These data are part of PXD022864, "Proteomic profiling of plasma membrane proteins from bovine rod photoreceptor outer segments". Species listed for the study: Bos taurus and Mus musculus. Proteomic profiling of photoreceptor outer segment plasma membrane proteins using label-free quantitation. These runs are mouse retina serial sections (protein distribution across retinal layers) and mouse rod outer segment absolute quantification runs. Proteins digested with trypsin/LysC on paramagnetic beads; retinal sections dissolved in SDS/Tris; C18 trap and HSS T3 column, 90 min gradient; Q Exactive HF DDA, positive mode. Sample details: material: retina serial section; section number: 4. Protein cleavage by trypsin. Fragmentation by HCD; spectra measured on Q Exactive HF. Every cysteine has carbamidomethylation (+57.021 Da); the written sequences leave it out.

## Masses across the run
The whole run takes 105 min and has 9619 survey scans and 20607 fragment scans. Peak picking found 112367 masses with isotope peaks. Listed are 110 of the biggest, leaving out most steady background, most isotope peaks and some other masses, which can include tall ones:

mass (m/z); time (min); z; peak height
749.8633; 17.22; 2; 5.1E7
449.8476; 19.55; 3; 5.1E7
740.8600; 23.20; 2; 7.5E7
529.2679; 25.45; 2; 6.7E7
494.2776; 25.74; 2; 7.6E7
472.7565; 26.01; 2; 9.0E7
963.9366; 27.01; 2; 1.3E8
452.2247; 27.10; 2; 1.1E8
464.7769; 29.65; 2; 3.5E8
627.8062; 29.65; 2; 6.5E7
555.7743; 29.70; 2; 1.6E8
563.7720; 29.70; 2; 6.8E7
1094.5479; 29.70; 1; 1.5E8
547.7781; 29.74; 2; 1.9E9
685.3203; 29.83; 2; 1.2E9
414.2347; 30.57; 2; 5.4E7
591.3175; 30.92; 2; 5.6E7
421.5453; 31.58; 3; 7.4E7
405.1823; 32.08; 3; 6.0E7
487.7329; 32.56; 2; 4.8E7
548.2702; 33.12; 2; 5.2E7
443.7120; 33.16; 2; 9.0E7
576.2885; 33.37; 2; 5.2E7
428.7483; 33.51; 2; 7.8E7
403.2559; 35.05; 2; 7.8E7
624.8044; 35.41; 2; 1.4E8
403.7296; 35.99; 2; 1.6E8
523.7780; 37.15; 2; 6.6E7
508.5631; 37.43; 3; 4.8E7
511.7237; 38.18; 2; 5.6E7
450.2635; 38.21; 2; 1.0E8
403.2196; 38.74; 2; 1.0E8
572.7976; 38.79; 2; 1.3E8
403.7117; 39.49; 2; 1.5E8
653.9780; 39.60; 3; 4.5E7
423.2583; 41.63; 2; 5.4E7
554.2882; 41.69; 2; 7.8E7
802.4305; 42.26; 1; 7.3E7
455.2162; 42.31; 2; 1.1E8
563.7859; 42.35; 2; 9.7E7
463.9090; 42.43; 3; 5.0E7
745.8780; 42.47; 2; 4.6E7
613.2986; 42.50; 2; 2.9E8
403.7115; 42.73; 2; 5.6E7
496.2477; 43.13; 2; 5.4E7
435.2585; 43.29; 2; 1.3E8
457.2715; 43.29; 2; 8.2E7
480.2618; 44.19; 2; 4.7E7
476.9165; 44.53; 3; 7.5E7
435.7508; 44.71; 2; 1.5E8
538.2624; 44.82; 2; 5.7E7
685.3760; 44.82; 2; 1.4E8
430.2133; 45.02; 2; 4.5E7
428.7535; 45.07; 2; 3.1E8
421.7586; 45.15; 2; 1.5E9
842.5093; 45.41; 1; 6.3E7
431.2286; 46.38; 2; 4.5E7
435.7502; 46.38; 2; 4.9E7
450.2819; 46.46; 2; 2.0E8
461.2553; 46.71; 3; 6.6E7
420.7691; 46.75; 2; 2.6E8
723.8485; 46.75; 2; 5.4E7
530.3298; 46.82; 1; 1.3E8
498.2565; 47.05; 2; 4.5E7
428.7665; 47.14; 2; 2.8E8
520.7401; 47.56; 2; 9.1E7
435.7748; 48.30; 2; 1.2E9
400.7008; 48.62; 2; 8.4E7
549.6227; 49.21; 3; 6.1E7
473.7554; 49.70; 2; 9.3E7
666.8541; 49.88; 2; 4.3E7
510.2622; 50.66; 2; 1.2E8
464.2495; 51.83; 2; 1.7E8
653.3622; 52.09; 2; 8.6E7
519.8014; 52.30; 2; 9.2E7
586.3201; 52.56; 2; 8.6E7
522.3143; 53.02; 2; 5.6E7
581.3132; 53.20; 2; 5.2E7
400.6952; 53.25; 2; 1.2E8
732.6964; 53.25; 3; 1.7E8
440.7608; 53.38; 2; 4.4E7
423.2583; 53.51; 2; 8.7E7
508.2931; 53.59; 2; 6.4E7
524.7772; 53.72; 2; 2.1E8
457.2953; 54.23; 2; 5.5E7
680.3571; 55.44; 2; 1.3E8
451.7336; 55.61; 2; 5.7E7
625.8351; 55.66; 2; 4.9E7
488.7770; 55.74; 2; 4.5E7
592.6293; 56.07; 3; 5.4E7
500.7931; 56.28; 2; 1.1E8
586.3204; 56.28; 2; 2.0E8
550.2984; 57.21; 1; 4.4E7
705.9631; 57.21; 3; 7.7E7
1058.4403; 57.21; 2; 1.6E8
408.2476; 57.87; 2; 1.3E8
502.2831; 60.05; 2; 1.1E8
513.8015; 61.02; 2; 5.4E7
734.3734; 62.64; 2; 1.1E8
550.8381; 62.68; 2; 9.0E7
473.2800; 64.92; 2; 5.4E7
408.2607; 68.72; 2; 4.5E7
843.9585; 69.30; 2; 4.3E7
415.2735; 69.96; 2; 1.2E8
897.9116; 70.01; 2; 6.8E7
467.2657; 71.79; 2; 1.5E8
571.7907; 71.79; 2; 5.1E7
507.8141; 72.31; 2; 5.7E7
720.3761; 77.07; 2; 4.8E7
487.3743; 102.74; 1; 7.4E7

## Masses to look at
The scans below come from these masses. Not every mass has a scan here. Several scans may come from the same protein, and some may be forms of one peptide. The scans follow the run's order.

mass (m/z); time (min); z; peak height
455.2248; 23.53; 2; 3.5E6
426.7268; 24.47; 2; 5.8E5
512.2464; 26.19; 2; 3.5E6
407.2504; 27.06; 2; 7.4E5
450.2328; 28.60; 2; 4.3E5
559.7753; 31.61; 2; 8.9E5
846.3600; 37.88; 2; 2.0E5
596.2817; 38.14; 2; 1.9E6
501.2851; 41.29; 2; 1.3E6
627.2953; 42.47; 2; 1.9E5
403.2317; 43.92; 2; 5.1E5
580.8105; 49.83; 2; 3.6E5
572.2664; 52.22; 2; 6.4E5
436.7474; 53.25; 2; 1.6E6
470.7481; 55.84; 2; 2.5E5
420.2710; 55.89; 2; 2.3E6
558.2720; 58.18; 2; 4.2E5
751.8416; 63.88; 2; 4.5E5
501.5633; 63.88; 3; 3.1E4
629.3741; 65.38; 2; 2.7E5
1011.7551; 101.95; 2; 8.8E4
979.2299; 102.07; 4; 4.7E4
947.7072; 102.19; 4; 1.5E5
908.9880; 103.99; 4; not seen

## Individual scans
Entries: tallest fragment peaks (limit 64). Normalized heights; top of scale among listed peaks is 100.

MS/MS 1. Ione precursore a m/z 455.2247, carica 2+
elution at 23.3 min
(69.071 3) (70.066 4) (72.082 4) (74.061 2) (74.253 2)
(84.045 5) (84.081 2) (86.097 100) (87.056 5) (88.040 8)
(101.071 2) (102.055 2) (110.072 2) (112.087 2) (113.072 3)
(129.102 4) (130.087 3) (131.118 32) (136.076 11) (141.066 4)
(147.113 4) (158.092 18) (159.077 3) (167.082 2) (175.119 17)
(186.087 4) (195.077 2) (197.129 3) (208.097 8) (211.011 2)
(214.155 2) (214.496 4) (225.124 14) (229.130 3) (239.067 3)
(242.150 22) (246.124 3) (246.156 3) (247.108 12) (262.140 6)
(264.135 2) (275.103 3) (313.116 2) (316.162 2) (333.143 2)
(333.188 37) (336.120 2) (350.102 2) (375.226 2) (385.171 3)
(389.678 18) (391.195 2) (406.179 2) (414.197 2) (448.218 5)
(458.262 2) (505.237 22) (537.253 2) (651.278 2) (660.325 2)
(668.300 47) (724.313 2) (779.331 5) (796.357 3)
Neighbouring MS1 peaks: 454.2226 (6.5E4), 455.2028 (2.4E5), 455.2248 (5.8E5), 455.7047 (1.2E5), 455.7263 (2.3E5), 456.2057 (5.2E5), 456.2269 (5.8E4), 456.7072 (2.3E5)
Rank 1: IQYGDSAR - 0.99
Protein: Guanine nucleotide-binding protein G(t) subunit alpha-1 (Gnat1, P20612)
Explained peaks:
- 84.045: immonium Q-NH3
- 86.097: immonium L/I
- 88.040: immonium D
- 101.071: immonium Q
- 112.087: immonium R-NH3
- 136.076: immonium Y
- 141.066: internal SA-H2O
- 158.092: y1-NH3
- 159.077: internal SA
- 175.119: y1
- 214.155: a2
- 225.124: b2-NH3
- 229.130: y2-NH3
- 242.150: b2
- 246.156: y2
- 316.162: y3-NH3
- 333.188: y3
- 336.120: internal YGD
- 389.678: y7-H2O^2
- 448.218: y4
- 505.237: y5
- 651.278: y6-NH3
- 668.300: y6
- 779.331: y7-NH3
- 796.357: y7

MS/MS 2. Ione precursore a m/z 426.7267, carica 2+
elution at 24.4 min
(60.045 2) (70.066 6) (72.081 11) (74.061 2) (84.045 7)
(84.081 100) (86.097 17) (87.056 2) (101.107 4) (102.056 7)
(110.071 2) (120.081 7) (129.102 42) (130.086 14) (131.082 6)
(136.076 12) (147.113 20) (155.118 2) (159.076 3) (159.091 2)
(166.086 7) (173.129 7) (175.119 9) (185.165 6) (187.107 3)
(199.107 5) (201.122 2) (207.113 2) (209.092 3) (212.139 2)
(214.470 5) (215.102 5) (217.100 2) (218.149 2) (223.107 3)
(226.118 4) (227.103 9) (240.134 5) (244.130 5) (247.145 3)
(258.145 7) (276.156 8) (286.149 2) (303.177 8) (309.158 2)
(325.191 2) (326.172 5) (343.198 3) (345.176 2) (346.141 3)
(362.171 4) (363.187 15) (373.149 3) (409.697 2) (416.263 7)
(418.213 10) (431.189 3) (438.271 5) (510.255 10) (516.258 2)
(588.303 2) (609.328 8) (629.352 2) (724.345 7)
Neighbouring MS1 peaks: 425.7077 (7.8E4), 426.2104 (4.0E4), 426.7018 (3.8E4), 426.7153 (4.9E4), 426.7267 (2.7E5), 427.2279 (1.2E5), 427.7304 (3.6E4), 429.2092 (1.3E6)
Rank 1: KDVFSEK - 0.99
Protein: Guanine nucleotide-binding protein G(t) subunit alpha-1 (Gnat1, P20612)
Explained peaks:
- 60.045: immonium S
- 72.081: immonium V
- 84.045: immonium E-H2O
- 84.081: immonium K-NH3
- 101.107: a1
- 102.056: immonium E
- 120.081: immonium F
- 129.102: y1-H2O
- 130.086: y1-NH3
- 147.113: y1
- 226.118: b2-H2O
- 227.103: b2-NH3
- 244.130: b2
- 258.145: y2-H2O
- 276.156: y2
- 325.191: b3-H2O
- 326.172: b3-NH3
- 343.198: b3
- 345.176: y3-H2O
- 362.171: internal DVF
- 363.187: y3
- 418.213: precursor-NH3^2
- 510.255: y4
- 609.328: y5
- 724.345: y6

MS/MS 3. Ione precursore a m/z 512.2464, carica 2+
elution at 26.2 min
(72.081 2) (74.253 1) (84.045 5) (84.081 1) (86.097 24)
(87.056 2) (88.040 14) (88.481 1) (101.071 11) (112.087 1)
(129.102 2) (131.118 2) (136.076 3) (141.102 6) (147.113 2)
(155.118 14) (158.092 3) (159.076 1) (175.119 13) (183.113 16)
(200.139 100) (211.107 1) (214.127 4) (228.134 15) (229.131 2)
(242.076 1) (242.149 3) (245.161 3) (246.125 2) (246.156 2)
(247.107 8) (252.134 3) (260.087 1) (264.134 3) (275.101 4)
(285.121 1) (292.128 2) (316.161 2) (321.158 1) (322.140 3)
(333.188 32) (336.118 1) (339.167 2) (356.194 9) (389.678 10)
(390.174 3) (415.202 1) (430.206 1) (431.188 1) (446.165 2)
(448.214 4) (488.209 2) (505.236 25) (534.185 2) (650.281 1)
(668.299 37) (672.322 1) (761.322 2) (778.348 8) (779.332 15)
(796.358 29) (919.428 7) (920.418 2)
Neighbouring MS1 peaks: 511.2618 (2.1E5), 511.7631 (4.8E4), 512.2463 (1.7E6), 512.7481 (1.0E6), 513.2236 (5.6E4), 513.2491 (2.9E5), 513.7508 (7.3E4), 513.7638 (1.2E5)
Relative to scan 1, this peptide measures about 114.04 Da heavier. The peaks in common include scan 1's y1, y2, y3, y4, y5, y6 and y7. Moved by the same mass: scan 1's b2 to 356.194 (b3 here).
Rank 1: NIQYGDSAR - 0.99
Protein: Guanine nucleotide-binding protein G(t) subunit alpha-1 (Gnat1, P20612)
Explained peaks:
- 84.045: immonium Q-NH3
- 86.097: immonium L/I
- 87.056: a1
- 88.040: immonium D
- 101.071: immonium Q
- 112.087: immonium R-NH3
- 136.076: immonium Y
- 158.092: y1-NH3
- 159.076: internal SA
- 175.119: y1
- 200.139: a2
- 211.107: b2-NH3
- 228.134: b2
- 229.131: y2-NH3
- 242.076: internal GDS-H2O
- 242.149: internal IQ
- 246.156: y2
- 260.087: internal GDS
- 264.134: internal QY-CO
- 292.128: internal QY
- 316.161: y3-NH3
- 333.188: y3
- 336.118: internal YGD
- 339.167: b3-NH3
- 356.194: b3
- 389.678: y7-H2O^2
- 390.174: y7-NH3^2
- 430.206: y4-H2O
- 431.188: y4-NH3
- 448.214: y4
- 488.209: y5-NH3
- 505.236: y5
- 668.299: y6
- 779.332: y7-NH3
- 796.358: y7

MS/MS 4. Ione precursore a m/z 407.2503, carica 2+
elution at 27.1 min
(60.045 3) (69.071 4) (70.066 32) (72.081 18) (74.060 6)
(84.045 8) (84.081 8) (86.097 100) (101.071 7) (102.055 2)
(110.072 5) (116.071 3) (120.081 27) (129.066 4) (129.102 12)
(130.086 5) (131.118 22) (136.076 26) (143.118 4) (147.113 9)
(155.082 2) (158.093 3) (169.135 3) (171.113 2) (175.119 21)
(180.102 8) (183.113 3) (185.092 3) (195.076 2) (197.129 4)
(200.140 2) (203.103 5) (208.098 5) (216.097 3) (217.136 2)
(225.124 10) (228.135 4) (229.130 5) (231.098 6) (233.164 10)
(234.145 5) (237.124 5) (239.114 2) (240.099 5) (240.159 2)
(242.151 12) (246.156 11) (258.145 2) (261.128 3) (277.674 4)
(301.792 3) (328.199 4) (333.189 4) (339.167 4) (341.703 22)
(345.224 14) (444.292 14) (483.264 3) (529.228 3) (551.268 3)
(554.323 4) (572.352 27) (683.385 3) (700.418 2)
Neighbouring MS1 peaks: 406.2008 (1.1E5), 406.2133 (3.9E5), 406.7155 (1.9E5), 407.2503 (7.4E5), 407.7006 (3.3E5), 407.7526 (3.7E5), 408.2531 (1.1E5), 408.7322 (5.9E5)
Rank 1: LQQVVAR - 0.50; IQQVVAR - 0.50
Protein: Glutamine--fructose-6-phosphate aminotransferase [isomerizing] 1 (Gfpt1, P47856) (or a close relative)
Explained peaks (first sequence):
- 72.081: immonium V
- 84.045: immonium Q-NH3
- 86.097: immonium L/I
- 101.071: immonium Q
- 143.118: internal VA-CO
- 158.093: y1-NH3
- 171.113: internal VA
- 175.119: y1
- 200.140: internal QV-CO
- 225.124: b2-NH3
- 228.135: internal QV
- 229.130: y2-NH3
- 242.151: b2
- 246.156: y2
- 328.199: y3-NH3
- 345.224: y3
- 444.292: y4
- 572.352: y5
- 683.385: y6-NH3
- 700.418: y6

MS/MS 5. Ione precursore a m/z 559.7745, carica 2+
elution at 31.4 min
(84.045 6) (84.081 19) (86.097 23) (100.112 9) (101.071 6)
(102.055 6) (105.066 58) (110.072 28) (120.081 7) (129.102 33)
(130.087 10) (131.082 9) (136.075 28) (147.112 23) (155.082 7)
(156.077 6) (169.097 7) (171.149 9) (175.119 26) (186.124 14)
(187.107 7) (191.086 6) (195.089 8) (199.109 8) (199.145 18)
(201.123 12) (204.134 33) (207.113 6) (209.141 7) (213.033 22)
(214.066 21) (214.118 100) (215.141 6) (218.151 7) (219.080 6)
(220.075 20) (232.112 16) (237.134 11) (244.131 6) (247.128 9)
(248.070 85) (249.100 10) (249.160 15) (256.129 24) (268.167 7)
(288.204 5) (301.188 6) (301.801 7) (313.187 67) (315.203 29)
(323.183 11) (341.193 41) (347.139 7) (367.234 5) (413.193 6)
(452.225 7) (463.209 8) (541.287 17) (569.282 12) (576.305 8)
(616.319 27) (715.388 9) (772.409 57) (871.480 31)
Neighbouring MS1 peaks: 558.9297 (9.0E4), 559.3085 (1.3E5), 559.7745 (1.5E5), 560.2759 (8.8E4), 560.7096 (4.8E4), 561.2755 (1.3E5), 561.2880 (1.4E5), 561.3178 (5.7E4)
Rank 1: SCVGVFQHGK - 0.99
Protein: Heat shock cognate 71 kDa protein (Hspa8, P63017) (or a close relative)
Explained peaks:
- 84.045: immonium Q-NH3
- 84.081: immonium K-NH3
- 101.071: immonium Q
- 110.072: immonium H
- 120.081: immonium F
- 129.102: y1-H2O
- 130.087: y1-NH3
- 147.112: y1
- 186.124: y2-H2O
- 187.107: y2-NH3
- 204.134: y2
- 220.075: a2
- 248.070: b2
- 323.183: y3-H2O
- 341.193: y3
- 347.139: b3
- 413.193: internal FQH
- 452.225: y4-NH3
- 616.319: y5
- 715.388: y6
- 772.409: y7
- 871.480: y8

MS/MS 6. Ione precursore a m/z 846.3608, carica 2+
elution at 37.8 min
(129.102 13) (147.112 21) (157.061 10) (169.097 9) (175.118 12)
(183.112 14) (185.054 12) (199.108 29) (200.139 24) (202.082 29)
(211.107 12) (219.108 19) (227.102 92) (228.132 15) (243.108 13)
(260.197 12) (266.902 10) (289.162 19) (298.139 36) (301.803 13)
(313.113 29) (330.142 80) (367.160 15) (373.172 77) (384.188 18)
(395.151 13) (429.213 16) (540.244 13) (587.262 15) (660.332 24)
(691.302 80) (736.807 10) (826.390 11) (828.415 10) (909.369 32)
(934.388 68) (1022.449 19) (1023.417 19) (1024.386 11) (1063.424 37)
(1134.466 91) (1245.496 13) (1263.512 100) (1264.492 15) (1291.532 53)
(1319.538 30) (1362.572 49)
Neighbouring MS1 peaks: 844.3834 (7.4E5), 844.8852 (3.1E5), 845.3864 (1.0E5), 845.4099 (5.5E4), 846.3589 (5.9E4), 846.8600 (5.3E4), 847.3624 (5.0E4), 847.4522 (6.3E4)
Rank 1: SNQVEAEGADAGPAPEAG and a sodium ion in place of a proton (+21.982 Da), position not fixed by the fragments - 0.40
Protein: Peripherin-2 (Prph2, P15499), if the peptide is right
Explained peaks:
- 169.097: internal PA
- 185.054: b2-NH3
- 199.108: internal PE-CO
- 200.139: internal QV-CO
- 202.082: b2
- 227.102: internal PE
- 228.132: internal QV
- 243.108: internal NQ
- 298.139: internal APE
- 313.113: b3-NH3
- 330.142: b3
- 373.172: y4
- 429.213: b4
- 540.244: b5-H2O
- 934.388: y11
- 1023.417: b10
- 1063.424: y12
- 1134.466: y13
- 1245.496: y14-H2O
- 1263.512: y14
- 1319.538: b14
- 1362.572: y15

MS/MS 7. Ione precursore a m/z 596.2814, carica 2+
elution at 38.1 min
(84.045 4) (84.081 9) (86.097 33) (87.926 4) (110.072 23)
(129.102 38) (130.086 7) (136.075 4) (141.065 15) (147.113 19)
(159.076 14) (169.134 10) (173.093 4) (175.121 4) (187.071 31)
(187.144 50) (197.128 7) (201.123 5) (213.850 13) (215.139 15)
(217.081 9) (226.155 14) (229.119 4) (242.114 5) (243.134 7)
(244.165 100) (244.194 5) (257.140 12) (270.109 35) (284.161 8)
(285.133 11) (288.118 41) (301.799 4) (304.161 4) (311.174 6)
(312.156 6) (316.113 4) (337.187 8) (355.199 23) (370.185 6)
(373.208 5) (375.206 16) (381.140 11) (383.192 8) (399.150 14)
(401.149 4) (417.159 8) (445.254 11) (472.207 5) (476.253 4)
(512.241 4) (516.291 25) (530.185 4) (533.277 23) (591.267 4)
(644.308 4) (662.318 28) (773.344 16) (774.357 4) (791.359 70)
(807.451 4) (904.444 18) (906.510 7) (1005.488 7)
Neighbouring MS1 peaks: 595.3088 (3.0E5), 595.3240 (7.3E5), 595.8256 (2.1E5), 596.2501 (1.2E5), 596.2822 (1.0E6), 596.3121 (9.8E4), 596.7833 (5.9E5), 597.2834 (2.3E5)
Rank 1: ADTIEEGTMPK - 0.99
Protein: Guanine nucleotide-binding protein G(t) subunit alpha-1 (Gnat1, P20612)
Explained peaks:
- 84.045: immonium E-H2O
- 84.081: immonium K-NH3
- 86.097: immonium L/I
- 129.102: y1-H2O
- 130.086: y1-NH3
- 147.113: y1
- 159.076: a2
- 187.071: b2
- 187.144: internal TI-CO
- 197.128: internal TI-H2O
- 215.139: internal TI
- 217.081: internal DT
- 226.155: y2-H2O
- 243.134: internal IE
- 244.165: y2
- 270.109: b3-H2O
- 288.118: b3
- 316.113: internal EEG
- 375.206: y3
- 383.192: b4-H2O
- 417.159: internal EEGT
- 476.253: y4
- 533.277: y5
- 644.308: y6-H2O
- 662.318: y6
- 773.344: y7-H2O
- 791.359: y7
- 904.444: y8
- 1005.488: y9

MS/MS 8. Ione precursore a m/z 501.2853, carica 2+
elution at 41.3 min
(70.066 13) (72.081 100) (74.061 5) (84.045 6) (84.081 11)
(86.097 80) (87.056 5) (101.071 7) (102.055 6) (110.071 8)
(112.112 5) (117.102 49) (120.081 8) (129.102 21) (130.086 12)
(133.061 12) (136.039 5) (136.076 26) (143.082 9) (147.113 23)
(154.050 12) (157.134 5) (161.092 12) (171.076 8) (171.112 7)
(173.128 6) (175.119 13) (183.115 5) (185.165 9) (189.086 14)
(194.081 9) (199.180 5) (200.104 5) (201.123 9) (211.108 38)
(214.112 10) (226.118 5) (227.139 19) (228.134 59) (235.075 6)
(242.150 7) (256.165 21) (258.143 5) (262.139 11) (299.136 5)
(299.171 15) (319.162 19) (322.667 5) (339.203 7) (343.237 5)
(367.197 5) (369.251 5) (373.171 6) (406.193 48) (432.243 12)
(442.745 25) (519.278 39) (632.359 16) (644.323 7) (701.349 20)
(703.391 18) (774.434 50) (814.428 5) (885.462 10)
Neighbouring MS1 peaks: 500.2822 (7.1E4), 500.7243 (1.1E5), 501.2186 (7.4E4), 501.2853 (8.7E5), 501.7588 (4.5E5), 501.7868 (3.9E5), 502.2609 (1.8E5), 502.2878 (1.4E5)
Rank 1: VQAAILSGDK - 0.99
Protein: Heat shock cognate 71 kDa protein (Hspa8, P63017)
Explained peaks:
- 72.081: immonium V
- 84.045: immonium Q-NH3
- 84.081: immonium K-NH3
- 86.097: immonium L/I
- 101.071: immonium Q
- 129.102: y1-H2O
- 130.086: y1-NH3
- 143.082: internal AA
- 147.113: y1
- 173.128: internal LS-CO
- 183.115: internal LS-H2O
- 200.104: internal QA
- 201.123: internal LS
- 211.108: b2-NH3
- 228.134: b2
- 256.165: internal AAI
- 258.143: internal LSG
- 262.139: y2
- 299.171: b3
- 319.162: y3
- 369.251: internal AAIL
- 373.171: internal LSGD
- 406.193: y4
- 442.745: y9-H2O^2
- 519.278: y5
- 632.359: y6
- 703.391: y7
- 774.434: y8
- 885.462: y9-NH3

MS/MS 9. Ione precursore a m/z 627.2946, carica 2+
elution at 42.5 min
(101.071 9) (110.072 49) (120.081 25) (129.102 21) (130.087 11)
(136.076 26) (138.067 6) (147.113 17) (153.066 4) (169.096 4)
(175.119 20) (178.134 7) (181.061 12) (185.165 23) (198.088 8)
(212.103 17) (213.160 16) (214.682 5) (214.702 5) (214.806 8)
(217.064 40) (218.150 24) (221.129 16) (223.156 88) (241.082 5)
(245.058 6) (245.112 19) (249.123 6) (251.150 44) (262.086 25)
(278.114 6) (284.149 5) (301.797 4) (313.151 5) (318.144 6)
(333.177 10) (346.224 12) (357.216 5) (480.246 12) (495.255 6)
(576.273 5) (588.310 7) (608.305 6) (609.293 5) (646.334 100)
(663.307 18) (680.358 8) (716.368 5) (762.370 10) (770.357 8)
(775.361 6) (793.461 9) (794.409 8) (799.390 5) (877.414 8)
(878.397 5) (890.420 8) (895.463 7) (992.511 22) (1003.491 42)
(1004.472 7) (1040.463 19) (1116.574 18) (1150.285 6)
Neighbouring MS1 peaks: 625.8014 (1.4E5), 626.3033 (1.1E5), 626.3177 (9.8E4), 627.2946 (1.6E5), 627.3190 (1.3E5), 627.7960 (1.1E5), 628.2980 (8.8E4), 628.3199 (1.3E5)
Rank 1: M[Oxidation]NPTNTVFDAK - 0.99
Protein: Heat shock cognate 71 kDa protein (Hspa8, P63017)
Explained peaks:
- 120.081: immonium F
- 129.102: y1-H2O
- 130.087: y1-NH3
- 147.113: y1
- 198.088: b2-CH4SO
- 218.150: y2
- 245.058: b2-NH3
- 262.086: b2
- 333.177: y3
- 480.246: y4
- 680.358: y6
- 794.409: y7
- 895.463: y8
- 992.511: y9

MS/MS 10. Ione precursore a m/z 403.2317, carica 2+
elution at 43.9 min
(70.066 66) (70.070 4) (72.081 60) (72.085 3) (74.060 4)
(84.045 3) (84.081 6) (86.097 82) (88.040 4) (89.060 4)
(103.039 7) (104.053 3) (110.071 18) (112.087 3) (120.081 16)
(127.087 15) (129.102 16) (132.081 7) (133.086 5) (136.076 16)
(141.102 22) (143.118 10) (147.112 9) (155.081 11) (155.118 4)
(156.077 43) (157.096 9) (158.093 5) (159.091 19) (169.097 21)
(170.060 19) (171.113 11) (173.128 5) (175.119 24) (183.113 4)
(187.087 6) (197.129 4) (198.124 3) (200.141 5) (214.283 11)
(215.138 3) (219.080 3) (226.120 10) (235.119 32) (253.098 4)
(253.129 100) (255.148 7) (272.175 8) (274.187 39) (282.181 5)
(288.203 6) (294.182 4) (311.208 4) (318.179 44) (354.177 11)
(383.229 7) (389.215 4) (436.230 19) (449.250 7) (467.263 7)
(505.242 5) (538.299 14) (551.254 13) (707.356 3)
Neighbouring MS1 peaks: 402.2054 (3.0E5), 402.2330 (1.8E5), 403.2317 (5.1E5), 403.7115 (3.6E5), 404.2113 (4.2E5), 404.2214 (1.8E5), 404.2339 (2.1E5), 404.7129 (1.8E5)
Rank 1: LGPALTPH - 0.99
Protein: Serine/threonine-protein phosphatase with EF-hands 2 (Ppef2, O35385)
Explained peaks:
- 70.066: immonium P
- 74.060: immonium T
- 86.097: immonium L/I
- 110.071: immonium H
- 127.087: internal GP-CO
- 141.102: internal PA-CO
- 143.118: a2
- 155.081: internal GP
- 156.077: y1
- 169.097: internal PA
- 171.113: b2
- 197.129: internal LT-H2O
- 215.138: internal LT
- 226.120: internal GPA
- 235.119: y2-H2O
- 253.129: y2
- 282.181: internal PAL
- 318.179: y6^2
- 354.177: y3
- 383.229: internal PALT
- 449.250: y4-H2O
- 467.263: y4
- 538.299: y5

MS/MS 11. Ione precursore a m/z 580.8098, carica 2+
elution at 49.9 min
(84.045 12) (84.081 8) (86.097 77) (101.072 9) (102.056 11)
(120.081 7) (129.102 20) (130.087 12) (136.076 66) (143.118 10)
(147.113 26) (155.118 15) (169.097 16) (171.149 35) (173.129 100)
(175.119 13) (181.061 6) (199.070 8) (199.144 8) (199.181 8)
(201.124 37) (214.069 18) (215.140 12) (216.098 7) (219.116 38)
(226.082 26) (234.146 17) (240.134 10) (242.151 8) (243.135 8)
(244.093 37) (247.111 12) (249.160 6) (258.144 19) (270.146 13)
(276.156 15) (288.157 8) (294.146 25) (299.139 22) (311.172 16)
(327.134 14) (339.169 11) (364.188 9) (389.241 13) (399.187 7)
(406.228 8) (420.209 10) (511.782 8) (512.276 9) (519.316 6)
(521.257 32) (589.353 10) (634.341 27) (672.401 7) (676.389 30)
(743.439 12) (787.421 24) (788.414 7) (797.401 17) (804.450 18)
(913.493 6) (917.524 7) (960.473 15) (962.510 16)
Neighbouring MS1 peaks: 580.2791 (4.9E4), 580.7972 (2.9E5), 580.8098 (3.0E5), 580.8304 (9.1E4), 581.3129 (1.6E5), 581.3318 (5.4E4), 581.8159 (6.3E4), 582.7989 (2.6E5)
Rank 1: ENIQSSLLEK - 0.98
Protein: Serine/threonine-protein phosphatase with EF-hands 2 (Ppef2, O35385)
Explained peaks:
- 84.045: immonium E-H2O
- 84.081: immonium K-NH3
- 86.097: immonium L/I
- 101.072: immonium Q
- 102.056: a1
- 129.102: y1-H2O
- 130.087: y1-NH3
- 147.113: y1
- 216.098: a2
- 226.082: b2-H2O
- 244.093: b2
- 258.144: y2-H2O
- 270.146: internal SSL-H2O
- 276.156: y2
- 288.157: internal SSL
- 339.169: b3-H2O
- 389.241: y3
- 589.353: y5
- 676.389: y6
- 787.421: y7-NH3
- 804.450: y7
- 917.524: y8
Probable co-eluting peptide: SIYYITGESK (2+), giving b2 201.124, y2 234.146, b3 364.188, y4 420.209, y5 521.257, y6 634.341, y7 797.401, y8 960.473

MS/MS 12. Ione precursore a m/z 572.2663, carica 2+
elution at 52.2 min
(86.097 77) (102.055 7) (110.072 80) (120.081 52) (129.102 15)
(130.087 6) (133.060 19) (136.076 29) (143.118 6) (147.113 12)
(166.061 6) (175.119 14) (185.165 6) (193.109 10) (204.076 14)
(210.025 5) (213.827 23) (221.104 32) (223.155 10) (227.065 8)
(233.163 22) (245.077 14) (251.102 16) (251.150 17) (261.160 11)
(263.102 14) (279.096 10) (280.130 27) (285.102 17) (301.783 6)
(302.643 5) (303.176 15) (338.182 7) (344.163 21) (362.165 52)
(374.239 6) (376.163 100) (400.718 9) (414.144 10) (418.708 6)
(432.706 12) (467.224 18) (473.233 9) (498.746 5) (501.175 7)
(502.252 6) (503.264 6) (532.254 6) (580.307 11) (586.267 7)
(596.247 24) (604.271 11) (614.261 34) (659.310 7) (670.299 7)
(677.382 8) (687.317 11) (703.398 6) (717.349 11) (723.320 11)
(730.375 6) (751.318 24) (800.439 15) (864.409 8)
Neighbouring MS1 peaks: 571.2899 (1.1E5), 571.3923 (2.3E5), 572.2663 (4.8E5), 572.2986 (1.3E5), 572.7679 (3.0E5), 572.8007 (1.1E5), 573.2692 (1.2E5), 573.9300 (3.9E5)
Rank 1: M[Oxidation]HESLHLFN - 0.99
Protein: Guanine nucleotide-binding protein G(t) subunit alpha-1 (Gnat1, P20612) (or a close relative)
Explained peaks:
- 86.097: immonium L/I
- 102.055: immonium E
- 110.072: immonium H
- 120.081: immonium F
- 133.060: y1
- 221.104: b2-CH4SO
- 223.155: internal LH-CO
- 233.163: internal LF-CO
- 251.150: internal LH
- 261.160: internal LF
- 263.102: y2-NH3
- 280.130: y2
- 285.102: b2
- 338.182: internal SLH
- 376.163: b6^2
- 414.144: b3
- 432.706: b7^2
- 467.224: internal HESL
- 498.746: y8^2
- 501.175: b4
- 586.267: a5
- 596.247: b5-H2O
- 614.261: b5
- 687.317: b6-CH4SO
- 723.320: a6
- 730.375: y6
- 751.318: b6
- 864.409: b7

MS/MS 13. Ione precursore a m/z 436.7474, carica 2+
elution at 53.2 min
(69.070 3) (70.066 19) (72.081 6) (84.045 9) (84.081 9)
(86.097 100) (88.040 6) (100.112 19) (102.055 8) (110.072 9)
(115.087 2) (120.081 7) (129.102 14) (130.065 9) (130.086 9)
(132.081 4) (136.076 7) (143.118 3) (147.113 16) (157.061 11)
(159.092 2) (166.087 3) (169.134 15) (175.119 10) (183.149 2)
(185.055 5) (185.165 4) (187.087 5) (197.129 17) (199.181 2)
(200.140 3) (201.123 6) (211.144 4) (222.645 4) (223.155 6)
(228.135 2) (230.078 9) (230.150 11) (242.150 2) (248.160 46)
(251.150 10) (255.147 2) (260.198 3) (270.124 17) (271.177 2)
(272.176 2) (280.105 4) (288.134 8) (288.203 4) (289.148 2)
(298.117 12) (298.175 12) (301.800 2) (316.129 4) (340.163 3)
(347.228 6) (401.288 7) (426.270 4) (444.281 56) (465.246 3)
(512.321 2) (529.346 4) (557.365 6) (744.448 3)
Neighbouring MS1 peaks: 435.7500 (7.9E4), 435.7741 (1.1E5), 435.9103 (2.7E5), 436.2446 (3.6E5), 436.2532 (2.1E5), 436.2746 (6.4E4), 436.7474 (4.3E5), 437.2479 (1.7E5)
Rank 1: EWLPVTK - 0.50; EWIPVTK - 0.50
Protein: Small ribosomal subunit protein uS5 (Rps2, P25444)
Explained peaks (first sequence):
- 70.066: immonium P
- 72.081: immonium V
- 84.045: immonium E-H2O
- 84.081: immonium K-NH3
- 86.097: immonium L/I
- 102.055: a1
- 129.102: y1-H2O
- 130.086: y1-NH3
- 147.113: y1
- 159.092: immonium W
- 169.134: internal PV-CO
- 183.149: internal LP-CO
- 197.129: internal PV
- 201.123: internal VT
- 211.144: internal LP
- 222.645: y4^2
- 230.150: y2-H2O
- 248.160: y2
- 288.134: a2
- 298.117: b2-H2O
- 298.175: internal PVT
- 316.129: b2
- 347.228: y3
- 426.270: y4-H2O
- 444.281: y4
- 557.365: y5

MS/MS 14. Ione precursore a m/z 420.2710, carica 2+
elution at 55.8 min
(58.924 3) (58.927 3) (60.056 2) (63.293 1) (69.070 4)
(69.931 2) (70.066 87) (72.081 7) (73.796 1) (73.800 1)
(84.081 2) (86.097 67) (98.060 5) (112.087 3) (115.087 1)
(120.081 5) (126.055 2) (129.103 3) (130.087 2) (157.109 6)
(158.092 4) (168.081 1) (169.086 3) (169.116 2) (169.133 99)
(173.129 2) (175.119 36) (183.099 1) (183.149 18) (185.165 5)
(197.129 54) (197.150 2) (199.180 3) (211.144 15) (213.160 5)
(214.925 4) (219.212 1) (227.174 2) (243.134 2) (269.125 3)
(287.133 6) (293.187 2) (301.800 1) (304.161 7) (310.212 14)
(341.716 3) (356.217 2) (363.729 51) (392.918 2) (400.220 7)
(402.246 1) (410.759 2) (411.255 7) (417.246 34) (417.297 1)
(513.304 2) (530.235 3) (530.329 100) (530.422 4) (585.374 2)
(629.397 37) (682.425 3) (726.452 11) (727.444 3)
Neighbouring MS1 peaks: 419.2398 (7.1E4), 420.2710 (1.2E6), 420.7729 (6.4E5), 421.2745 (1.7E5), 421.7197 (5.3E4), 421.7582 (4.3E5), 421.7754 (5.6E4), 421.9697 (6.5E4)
Rank 1: IPVIIER - 0.99
Protein: Microtubule-associated protein 1 light chain 3 alpha (Map1lc3a, Q91VR7) (or a close relative)
Explained peaks:
- 70.066: immonium P
- 72.081: immonium V
- 86.097: immonium L/I
- 112.087: immonium R-NH3
- 157.109: y1-H2O
- 158.092: y1-NH3
- 169.133: internal PV-CO
- 175.119: y1
- 183.149: a2
- 185.165: internal VI-CO
- 197.129: internal PV
- 199.180: internal II-CO
- 211.144: b2
- 213.160: internal VI
- 227.174: internal II
- 243.134: internal IE
- 287.133: y2-NH3
- 304.161: y2
- 310.212: b3
- 356.217: internal IIE
- 363.729: y6^2
- 400.220: y3-NH3
- 417.246: y3
- 513.304: y4-NH3
- 530.329: y4
- 629.397: y5
- 726.452: y6

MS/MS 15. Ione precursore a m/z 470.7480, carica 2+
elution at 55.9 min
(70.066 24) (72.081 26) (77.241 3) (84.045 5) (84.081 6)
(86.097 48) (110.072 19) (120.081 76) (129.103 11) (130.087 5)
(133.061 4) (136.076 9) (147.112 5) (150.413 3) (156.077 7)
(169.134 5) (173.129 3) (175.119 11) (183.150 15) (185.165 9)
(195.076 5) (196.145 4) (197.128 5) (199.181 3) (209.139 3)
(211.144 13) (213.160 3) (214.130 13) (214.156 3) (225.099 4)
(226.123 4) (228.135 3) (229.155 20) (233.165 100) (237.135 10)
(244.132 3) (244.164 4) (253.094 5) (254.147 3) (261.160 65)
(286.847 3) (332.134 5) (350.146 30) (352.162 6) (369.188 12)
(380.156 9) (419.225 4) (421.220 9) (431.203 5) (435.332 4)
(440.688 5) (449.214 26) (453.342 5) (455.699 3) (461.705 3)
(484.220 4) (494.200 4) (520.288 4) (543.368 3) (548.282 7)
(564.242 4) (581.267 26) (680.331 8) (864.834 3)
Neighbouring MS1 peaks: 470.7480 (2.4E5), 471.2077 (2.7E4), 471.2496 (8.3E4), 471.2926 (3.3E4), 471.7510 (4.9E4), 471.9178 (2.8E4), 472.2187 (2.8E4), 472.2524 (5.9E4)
Rank 1: FLVPDHVN - 0.95
Protein: Microtubule-associated protein 1 light chain 3 alpha (Map1lc3a, Q91VR7) (or a close relative)
Explained peaks:
- 70.066: immonium P
- 72.081: immonium V
- 86.097: immonium L/I
- 110.072: immonium H
- 120.081: immonium F
- 133.061: y1
- 169.134: internal VP-CO
- 185.165: internal LV-CO
- 197.128: internal VP
- 209.139: internal HV-CO
- 213.160: internal LV
- 225.099: internal DH-CO
- 233.165: a2
- 237.135: internal HV
- 253.094: internal DH
- 261.160: b2
- 350.146: internal PDH
- 352.162: y3-NH3
- 369.188: y3
- 449.214: internal VPDH
- 564.242: y5-NH3
- 581.267: y5
- 680.331: y6

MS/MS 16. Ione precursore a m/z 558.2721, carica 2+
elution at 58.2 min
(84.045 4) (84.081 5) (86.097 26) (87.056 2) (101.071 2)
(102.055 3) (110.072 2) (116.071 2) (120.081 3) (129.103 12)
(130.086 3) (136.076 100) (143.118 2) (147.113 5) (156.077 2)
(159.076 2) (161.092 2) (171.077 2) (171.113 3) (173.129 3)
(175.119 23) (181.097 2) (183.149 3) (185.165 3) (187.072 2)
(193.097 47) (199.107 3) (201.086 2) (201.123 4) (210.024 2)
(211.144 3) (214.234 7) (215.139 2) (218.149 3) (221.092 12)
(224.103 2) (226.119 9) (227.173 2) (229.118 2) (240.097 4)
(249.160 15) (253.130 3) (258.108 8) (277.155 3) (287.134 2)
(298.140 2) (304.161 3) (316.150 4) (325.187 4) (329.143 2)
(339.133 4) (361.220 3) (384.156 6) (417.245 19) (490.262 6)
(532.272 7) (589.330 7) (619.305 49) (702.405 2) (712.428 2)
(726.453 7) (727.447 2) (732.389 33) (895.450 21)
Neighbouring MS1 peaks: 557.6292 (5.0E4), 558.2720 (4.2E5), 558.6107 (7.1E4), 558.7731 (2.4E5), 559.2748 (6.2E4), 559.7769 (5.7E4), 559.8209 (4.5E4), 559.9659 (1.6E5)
Rank 1: GYYLSDLER - 0.99
Protein: Guanine nucleotide-binding protein G(t) subunit alpha-1 (Gnat1, P20612)
Explained peaks:
- 84.045: immonium E-H2O
- 86.097: immonium L/I
- 102.055: immonium E
- 136.076: immonium Y
- 173.129: internal LS-CO
- 175.119: y1
- 193.097: a2
- 201.123: internal LS
- 221.092: b2
- 229.118: internal DL
- 249.160: internal YL-CO
- 277.155: internal YL
- 287.134: y2-NH3
- 298.140: internal LSD-H2O
- 304.161: y2
- 316.150: internal LSD
- 384.156: b3
- 417.245: y3
- 532.272: y4
- 619.305: y5
- 732.389: y6
- 895.450: y7

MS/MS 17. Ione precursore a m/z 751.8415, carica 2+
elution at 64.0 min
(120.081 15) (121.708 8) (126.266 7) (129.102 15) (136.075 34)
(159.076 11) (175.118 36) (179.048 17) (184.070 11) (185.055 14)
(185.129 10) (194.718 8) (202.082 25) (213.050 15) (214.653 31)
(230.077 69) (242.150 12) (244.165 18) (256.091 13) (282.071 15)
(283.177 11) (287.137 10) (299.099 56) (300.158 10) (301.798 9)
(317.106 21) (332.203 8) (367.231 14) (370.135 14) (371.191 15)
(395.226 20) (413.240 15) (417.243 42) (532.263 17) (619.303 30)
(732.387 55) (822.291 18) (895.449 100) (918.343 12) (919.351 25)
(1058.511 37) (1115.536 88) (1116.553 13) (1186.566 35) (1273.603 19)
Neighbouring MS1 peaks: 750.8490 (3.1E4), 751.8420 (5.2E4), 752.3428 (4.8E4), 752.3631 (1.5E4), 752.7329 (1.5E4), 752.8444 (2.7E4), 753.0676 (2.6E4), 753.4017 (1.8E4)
Against scan 16, the neutral mass is about 387.14 Da heavier. Recurring here: that scan's y1, y3, y5, y6 and y7.
Rank 1: NDSAGYYLSDLER - 0.99
Protein: Guanine nucleotide-binding protein G(t) subunit alpha-1 (Gnat1, P20612)
Explained peaks:
- 136.075: immonium Y
- 159.076: internal SA
- 175.118: y1
- 202.082: a2
- 213.050: b2-NH3
- 230.077: b2
- 287.137: y2-NH3
- 299.099: b3-H2O
- 317.106: b3
- 370.135: b4-H2O
- 417.243: y3
- 619.303: y5
- 732.387: y6
- 895.449: y7
- 1058.511: y8
- 1115.536: y9
- 1186.566: y10
- 1273.603: y11

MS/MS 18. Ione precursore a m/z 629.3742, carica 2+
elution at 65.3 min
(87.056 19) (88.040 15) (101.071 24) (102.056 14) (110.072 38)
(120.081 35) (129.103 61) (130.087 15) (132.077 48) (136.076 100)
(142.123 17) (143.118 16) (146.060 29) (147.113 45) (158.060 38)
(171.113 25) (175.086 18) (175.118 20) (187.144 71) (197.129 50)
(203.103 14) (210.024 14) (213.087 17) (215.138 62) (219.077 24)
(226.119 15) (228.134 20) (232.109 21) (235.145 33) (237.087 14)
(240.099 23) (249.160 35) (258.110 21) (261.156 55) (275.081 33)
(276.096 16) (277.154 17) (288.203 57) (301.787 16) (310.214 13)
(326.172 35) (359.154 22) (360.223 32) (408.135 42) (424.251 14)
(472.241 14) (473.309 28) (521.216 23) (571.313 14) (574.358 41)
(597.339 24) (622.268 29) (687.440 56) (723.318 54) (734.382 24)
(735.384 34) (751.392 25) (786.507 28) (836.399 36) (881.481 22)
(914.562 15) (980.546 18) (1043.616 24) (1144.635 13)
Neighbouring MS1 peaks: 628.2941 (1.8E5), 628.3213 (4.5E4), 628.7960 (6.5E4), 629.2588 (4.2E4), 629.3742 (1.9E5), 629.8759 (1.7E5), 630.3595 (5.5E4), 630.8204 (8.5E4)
Rank 1: ITEQVLTLVNK - 0.99
Protein: Dolichyl-diphosphooligosaccharide--protein glycosyltransferase subunit 1 (Rpn1, Q91YQ5)
Explained peaks:
- 87.056: immonium N
- 101.071: immonium Q
- 102.056: immonium E
- 129.103: y1-H2O
- 130.087: y1-NH3
- 147.113: y1
- 187.144: a2
- 197.129: b2-H2O
- 215.138: b2
- 261.156: y2
- 326.172: b3-H2O
- 359.154: internal TEQ
- 360.223: y3
- 472.241: b4
- 473.309: y4
- 571.313: b5
- 574.358: y5
- 687.440: y6
- 786.507: y7
- 881.481: b8-NH3
- 914.562: y8
- 1043.616: y9

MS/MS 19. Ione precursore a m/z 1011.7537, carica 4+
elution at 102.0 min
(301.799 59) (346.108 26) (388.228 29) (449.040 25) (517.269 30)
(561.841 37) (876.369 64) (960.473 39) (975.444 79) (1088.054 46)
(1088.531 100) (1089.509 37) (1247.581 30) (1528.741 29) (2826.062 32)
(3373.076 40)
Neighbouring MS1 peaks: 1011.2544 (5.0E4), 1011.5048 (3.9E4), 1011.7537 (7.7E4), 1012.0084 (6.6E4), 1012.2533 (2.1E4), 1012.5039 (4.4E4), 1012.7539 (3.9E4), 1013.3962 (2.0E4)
Rank 1: KKWIHCFEGVTCIIFIAALSAYDMVLVEDDEVNR isolated at M+2 - 0.60
Protein: Guanine nucleotide-binding protein G(t) subunit alpha-1 (Gnat1, P20612), if the peptide is right
Explained peaks:
- 388.228: y3
- 517.269: y4
- 876.369: y7
- 960.473: b15^2
- 975.444: y8
- 1088.054: b18^2
- 1088.531: y9
- 1528.741: b12-H2O

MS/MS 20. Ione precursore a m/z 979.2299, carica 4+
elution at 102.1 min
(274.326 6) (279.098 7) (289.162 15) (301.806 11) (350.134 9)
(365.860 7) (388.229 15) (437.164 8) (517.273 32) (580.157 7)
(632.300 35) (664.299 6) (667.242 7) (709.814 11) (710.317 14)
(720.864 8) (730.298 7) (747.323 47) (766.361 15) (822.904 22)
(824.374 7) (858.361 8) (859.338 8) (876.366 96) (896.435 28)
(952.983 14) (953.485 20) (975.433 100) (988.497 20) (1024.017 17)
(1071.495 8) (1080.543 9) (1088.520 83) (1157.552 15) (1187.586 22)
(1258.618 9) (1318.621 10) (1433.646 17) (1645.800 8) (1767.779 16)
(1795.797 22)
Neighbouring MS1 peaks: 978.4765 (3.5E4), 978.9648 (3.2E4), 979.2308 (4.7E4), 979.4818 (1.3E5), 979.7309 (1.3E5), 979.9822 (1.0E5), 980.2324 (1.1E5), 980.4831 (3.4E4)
Rank 1: KWIHCFEGVTCIIFIAALSAYDMVLVEDDEVNR - 0.99
Protein: Guanine nucleotide-binding protein G(t) subunit alpha-1 (Gnat1, P20612)
Explained peaks:
- 279.098: internal YD
- 289.162: y2
- 350.134: internal AYD
- 388.229: y3
- 437.164: internal SAYD
- 517.273: y4
- 632.300: y5
- 709.814: b11^2
- 710.317: b11^2+i
- 730.298: y6-NH3
- 747.323: y6
- 766.361: b12^2
- 822.904: b13^2
- 858.361: y7-H2O
- 859.338: y7-NH3
- 876.366: y7
- 896.435: b14^2
- 952.983: b15^2
- 953.485: b15^2+i
- 975.433: y8
- 988.497: b16^2
- 1024.017: b17^2
- 1071.495: y9-NH3
- 1080.543: b18^2
- 1088.520: y9
- 1157.552: b9
- 1187.586: y10
- 1318.621: y11
- 1433.646: y12

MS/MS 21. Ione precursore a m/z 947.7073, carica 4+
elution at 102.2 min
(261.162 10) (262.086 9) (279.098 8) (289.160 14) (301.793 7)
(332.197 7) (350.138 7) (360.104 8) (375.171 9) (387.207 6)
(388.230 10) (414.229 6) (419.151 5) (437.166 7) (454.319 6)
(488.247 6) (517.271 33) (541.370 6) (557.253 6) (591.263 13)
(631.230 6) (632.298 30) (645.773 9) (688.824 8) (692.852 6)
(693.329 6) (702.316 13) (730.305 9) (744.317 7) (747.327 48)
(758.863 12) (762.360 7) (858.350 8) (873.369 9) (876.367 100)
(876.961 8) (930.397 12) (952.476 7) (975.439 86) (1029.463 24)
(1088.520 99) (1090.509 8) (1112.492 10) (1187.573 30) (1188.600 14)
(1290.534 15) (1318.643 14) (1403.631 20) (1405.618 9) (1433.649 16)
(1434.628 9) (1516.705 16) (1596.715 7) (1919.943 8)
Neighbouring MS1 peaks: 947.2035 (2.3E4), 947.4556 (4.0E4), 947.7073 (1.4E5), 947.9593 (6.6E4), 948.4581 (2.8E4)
Rank 1: WIHCFEGVTCIIFIAALSAYDMVLVEDDEVNR isolated at M+2 - 0.99
Protein: Guanine nucleotide-binding protein G(t) subunit alpha-1 (Gnat1, P20612)
Explained peaks:
- 261.162: internal IF
- 262.086: internal TC
- 279.098: internal YD
- 289.160: y2
- 332.197: internal FIA
- 360.104: internal EDD
- 375.171: internal TCI
- 387.207: internal CII
- 388.230: y3
- 437.166: internal SAYD
- 517.271: y4
- 632.298: y5
- 645.773: b10^2
- 702.316: b11^2
- 730.305: y6-NH3
- 744.317: b5
- 747.327: y6
- 758.863: b12^2
- 858.350: y7-H2O
- 873.369: b6
- 876.367: y7
- 930.397: b7
- 975.439: y8
- 1029.463: b8
- 1088.520: y9
- 1112.492: b9-H2O
- 1187.573: y10
- 1290.534: b10
- 1318.643: y11
- 1403.631: b11
- 1433.649: y12
- 1516.705: b12
- 1596.715: y13

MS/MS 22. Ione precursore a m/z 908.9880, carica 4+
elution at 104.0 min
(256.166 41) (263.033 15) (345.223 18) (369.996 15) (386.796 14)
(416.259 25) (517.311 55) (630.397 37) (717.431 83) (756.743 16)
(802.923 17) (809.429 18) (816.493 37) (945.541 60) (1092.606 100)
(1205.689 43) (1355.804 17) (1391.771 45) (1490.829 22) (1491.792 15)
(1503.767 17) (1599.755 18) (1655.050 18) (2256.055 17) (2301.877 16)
Rank 1: AALLNYYSSLMNSMGVVTLLVWLFEVSITAGLR isolated at M+1 - 0.90
Protein: Peripherin-2 (Prph2, P15499)
Explained peaks:
- 256.166: b3
- 345.223: y3
- 416.259: y4
- 517.311: y5
- 630.397: y6
- 717.431: y7
- 809.429: b7
- 816.493: y8
- 945.541: y9
- 1092.606: y10
- 1205.689: y11
- 1391.771: y12
- 1490.829: y13

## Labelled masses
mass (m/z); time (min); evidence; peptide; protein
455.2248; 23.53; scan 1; IQYGDSAR; Gnat1
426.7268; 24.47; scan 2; KDVFSEK; Gnat1
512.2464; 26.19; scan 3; NIQYGDSAR; Gnat1
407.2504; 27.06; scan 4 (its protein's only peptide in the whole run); LQQVVAR (I or L uncertain); Gfpt1 (or a close relative) (rests on one peptide)
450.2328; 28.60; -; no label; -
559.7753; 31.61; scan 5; SCVGVFQHGK; Hspa8 (or a close relative)
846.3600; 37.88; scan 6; SNQVEAEGADAGPAPEAG, carrying a sodium ion in place of a proton (+21.982 Da) at an undetermined site (only a guess); Prph2, if the peptide is right
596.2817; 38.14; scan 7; ADTIEEGTMPK; Gnat1
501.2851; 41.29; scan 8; VQAAILSGDK; Hspa8
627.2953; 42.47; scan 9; M[Oxidation]NPTNTVFDAK; Hspa8
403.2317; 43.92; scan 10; LGPALTPH; Ppef2
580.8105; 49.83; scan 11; ENIQSSLLEK; Ppef2
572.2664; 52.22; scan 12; M[Oxidation]HESLHLFN; Gnat1 (or a close relative)
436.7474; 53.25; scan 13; EWLPVTK (I or L uncertain); Rps2
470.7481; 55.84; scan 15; FLVPDHVN; Map1lc3a (or a close relative)
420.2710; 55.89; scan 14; IPVIIER; Map1lc3a (or a close relative)
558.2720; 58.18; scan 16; GYYLSDLER; Gnat1
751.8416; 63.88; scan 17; NDSAGYYLSDLER; Gnat1
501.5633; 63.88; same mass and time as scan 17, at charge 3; NDSAGYYLSDLER; Gnat1
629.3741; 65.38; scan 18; ITEQVLTLVNK; Rpn1
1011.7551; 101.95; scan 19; KKWIHCFEGVTCIIFIAALSAYDMVLVEDDEVNR isolated at M+2 (uncertain); Gnat1, if the peptide is right
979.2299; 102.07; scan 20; KWIHCFEGVTCIIFIAALSAYDMVLVEDDEVNR; Gnat1
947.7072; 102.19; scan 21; WIHCFEGVTCIIFIAALSAYDMVLVEDDEVNR isolated at M+2; Gnat1
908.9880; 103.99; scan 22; AALLNYYSSLMNSMGVVTLLVWLFEVSITAGLR isolated at M+1; Prph2

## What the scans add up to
- Scans 1, 2, 3, 7, 12, 16, 17, 20 and 21: 9 peptides of Guanine nucleotide-binding protein G(t) subunit alpha-1 (Gnat1, P20612). These scans cover residues 88-96, 107-117, 145-157, 206-247 and 267-273 of its 350 residues. 1 of the peptides could also come from a close relative. Scan 19 may belong here too.
- Scans 5, 8 and 9: 3 peptides of Heat shock cognate 71 kDa protein (Hspa8, P63017). These scans cover residues 16-25, 61-71 and 375-384 of its 646 residues. 1 of the peptides could also come from a close relative.
- Scans 10 and 11: 2 peptides of Serine/threonine-protein phosphatase with EF-hands 2 (Ppef2, O35385). These scans cover residues 529-536 and 644-653 of its 757 residues.
- Scans 14 and 15: 2 peptides of Microtubule-associated protein 1 light chain 3 alpha (Map1lc3a, Q91VR7). These scans cover residues 31-37 and 52-59 of its 121 residues. Each could also come from a close relative.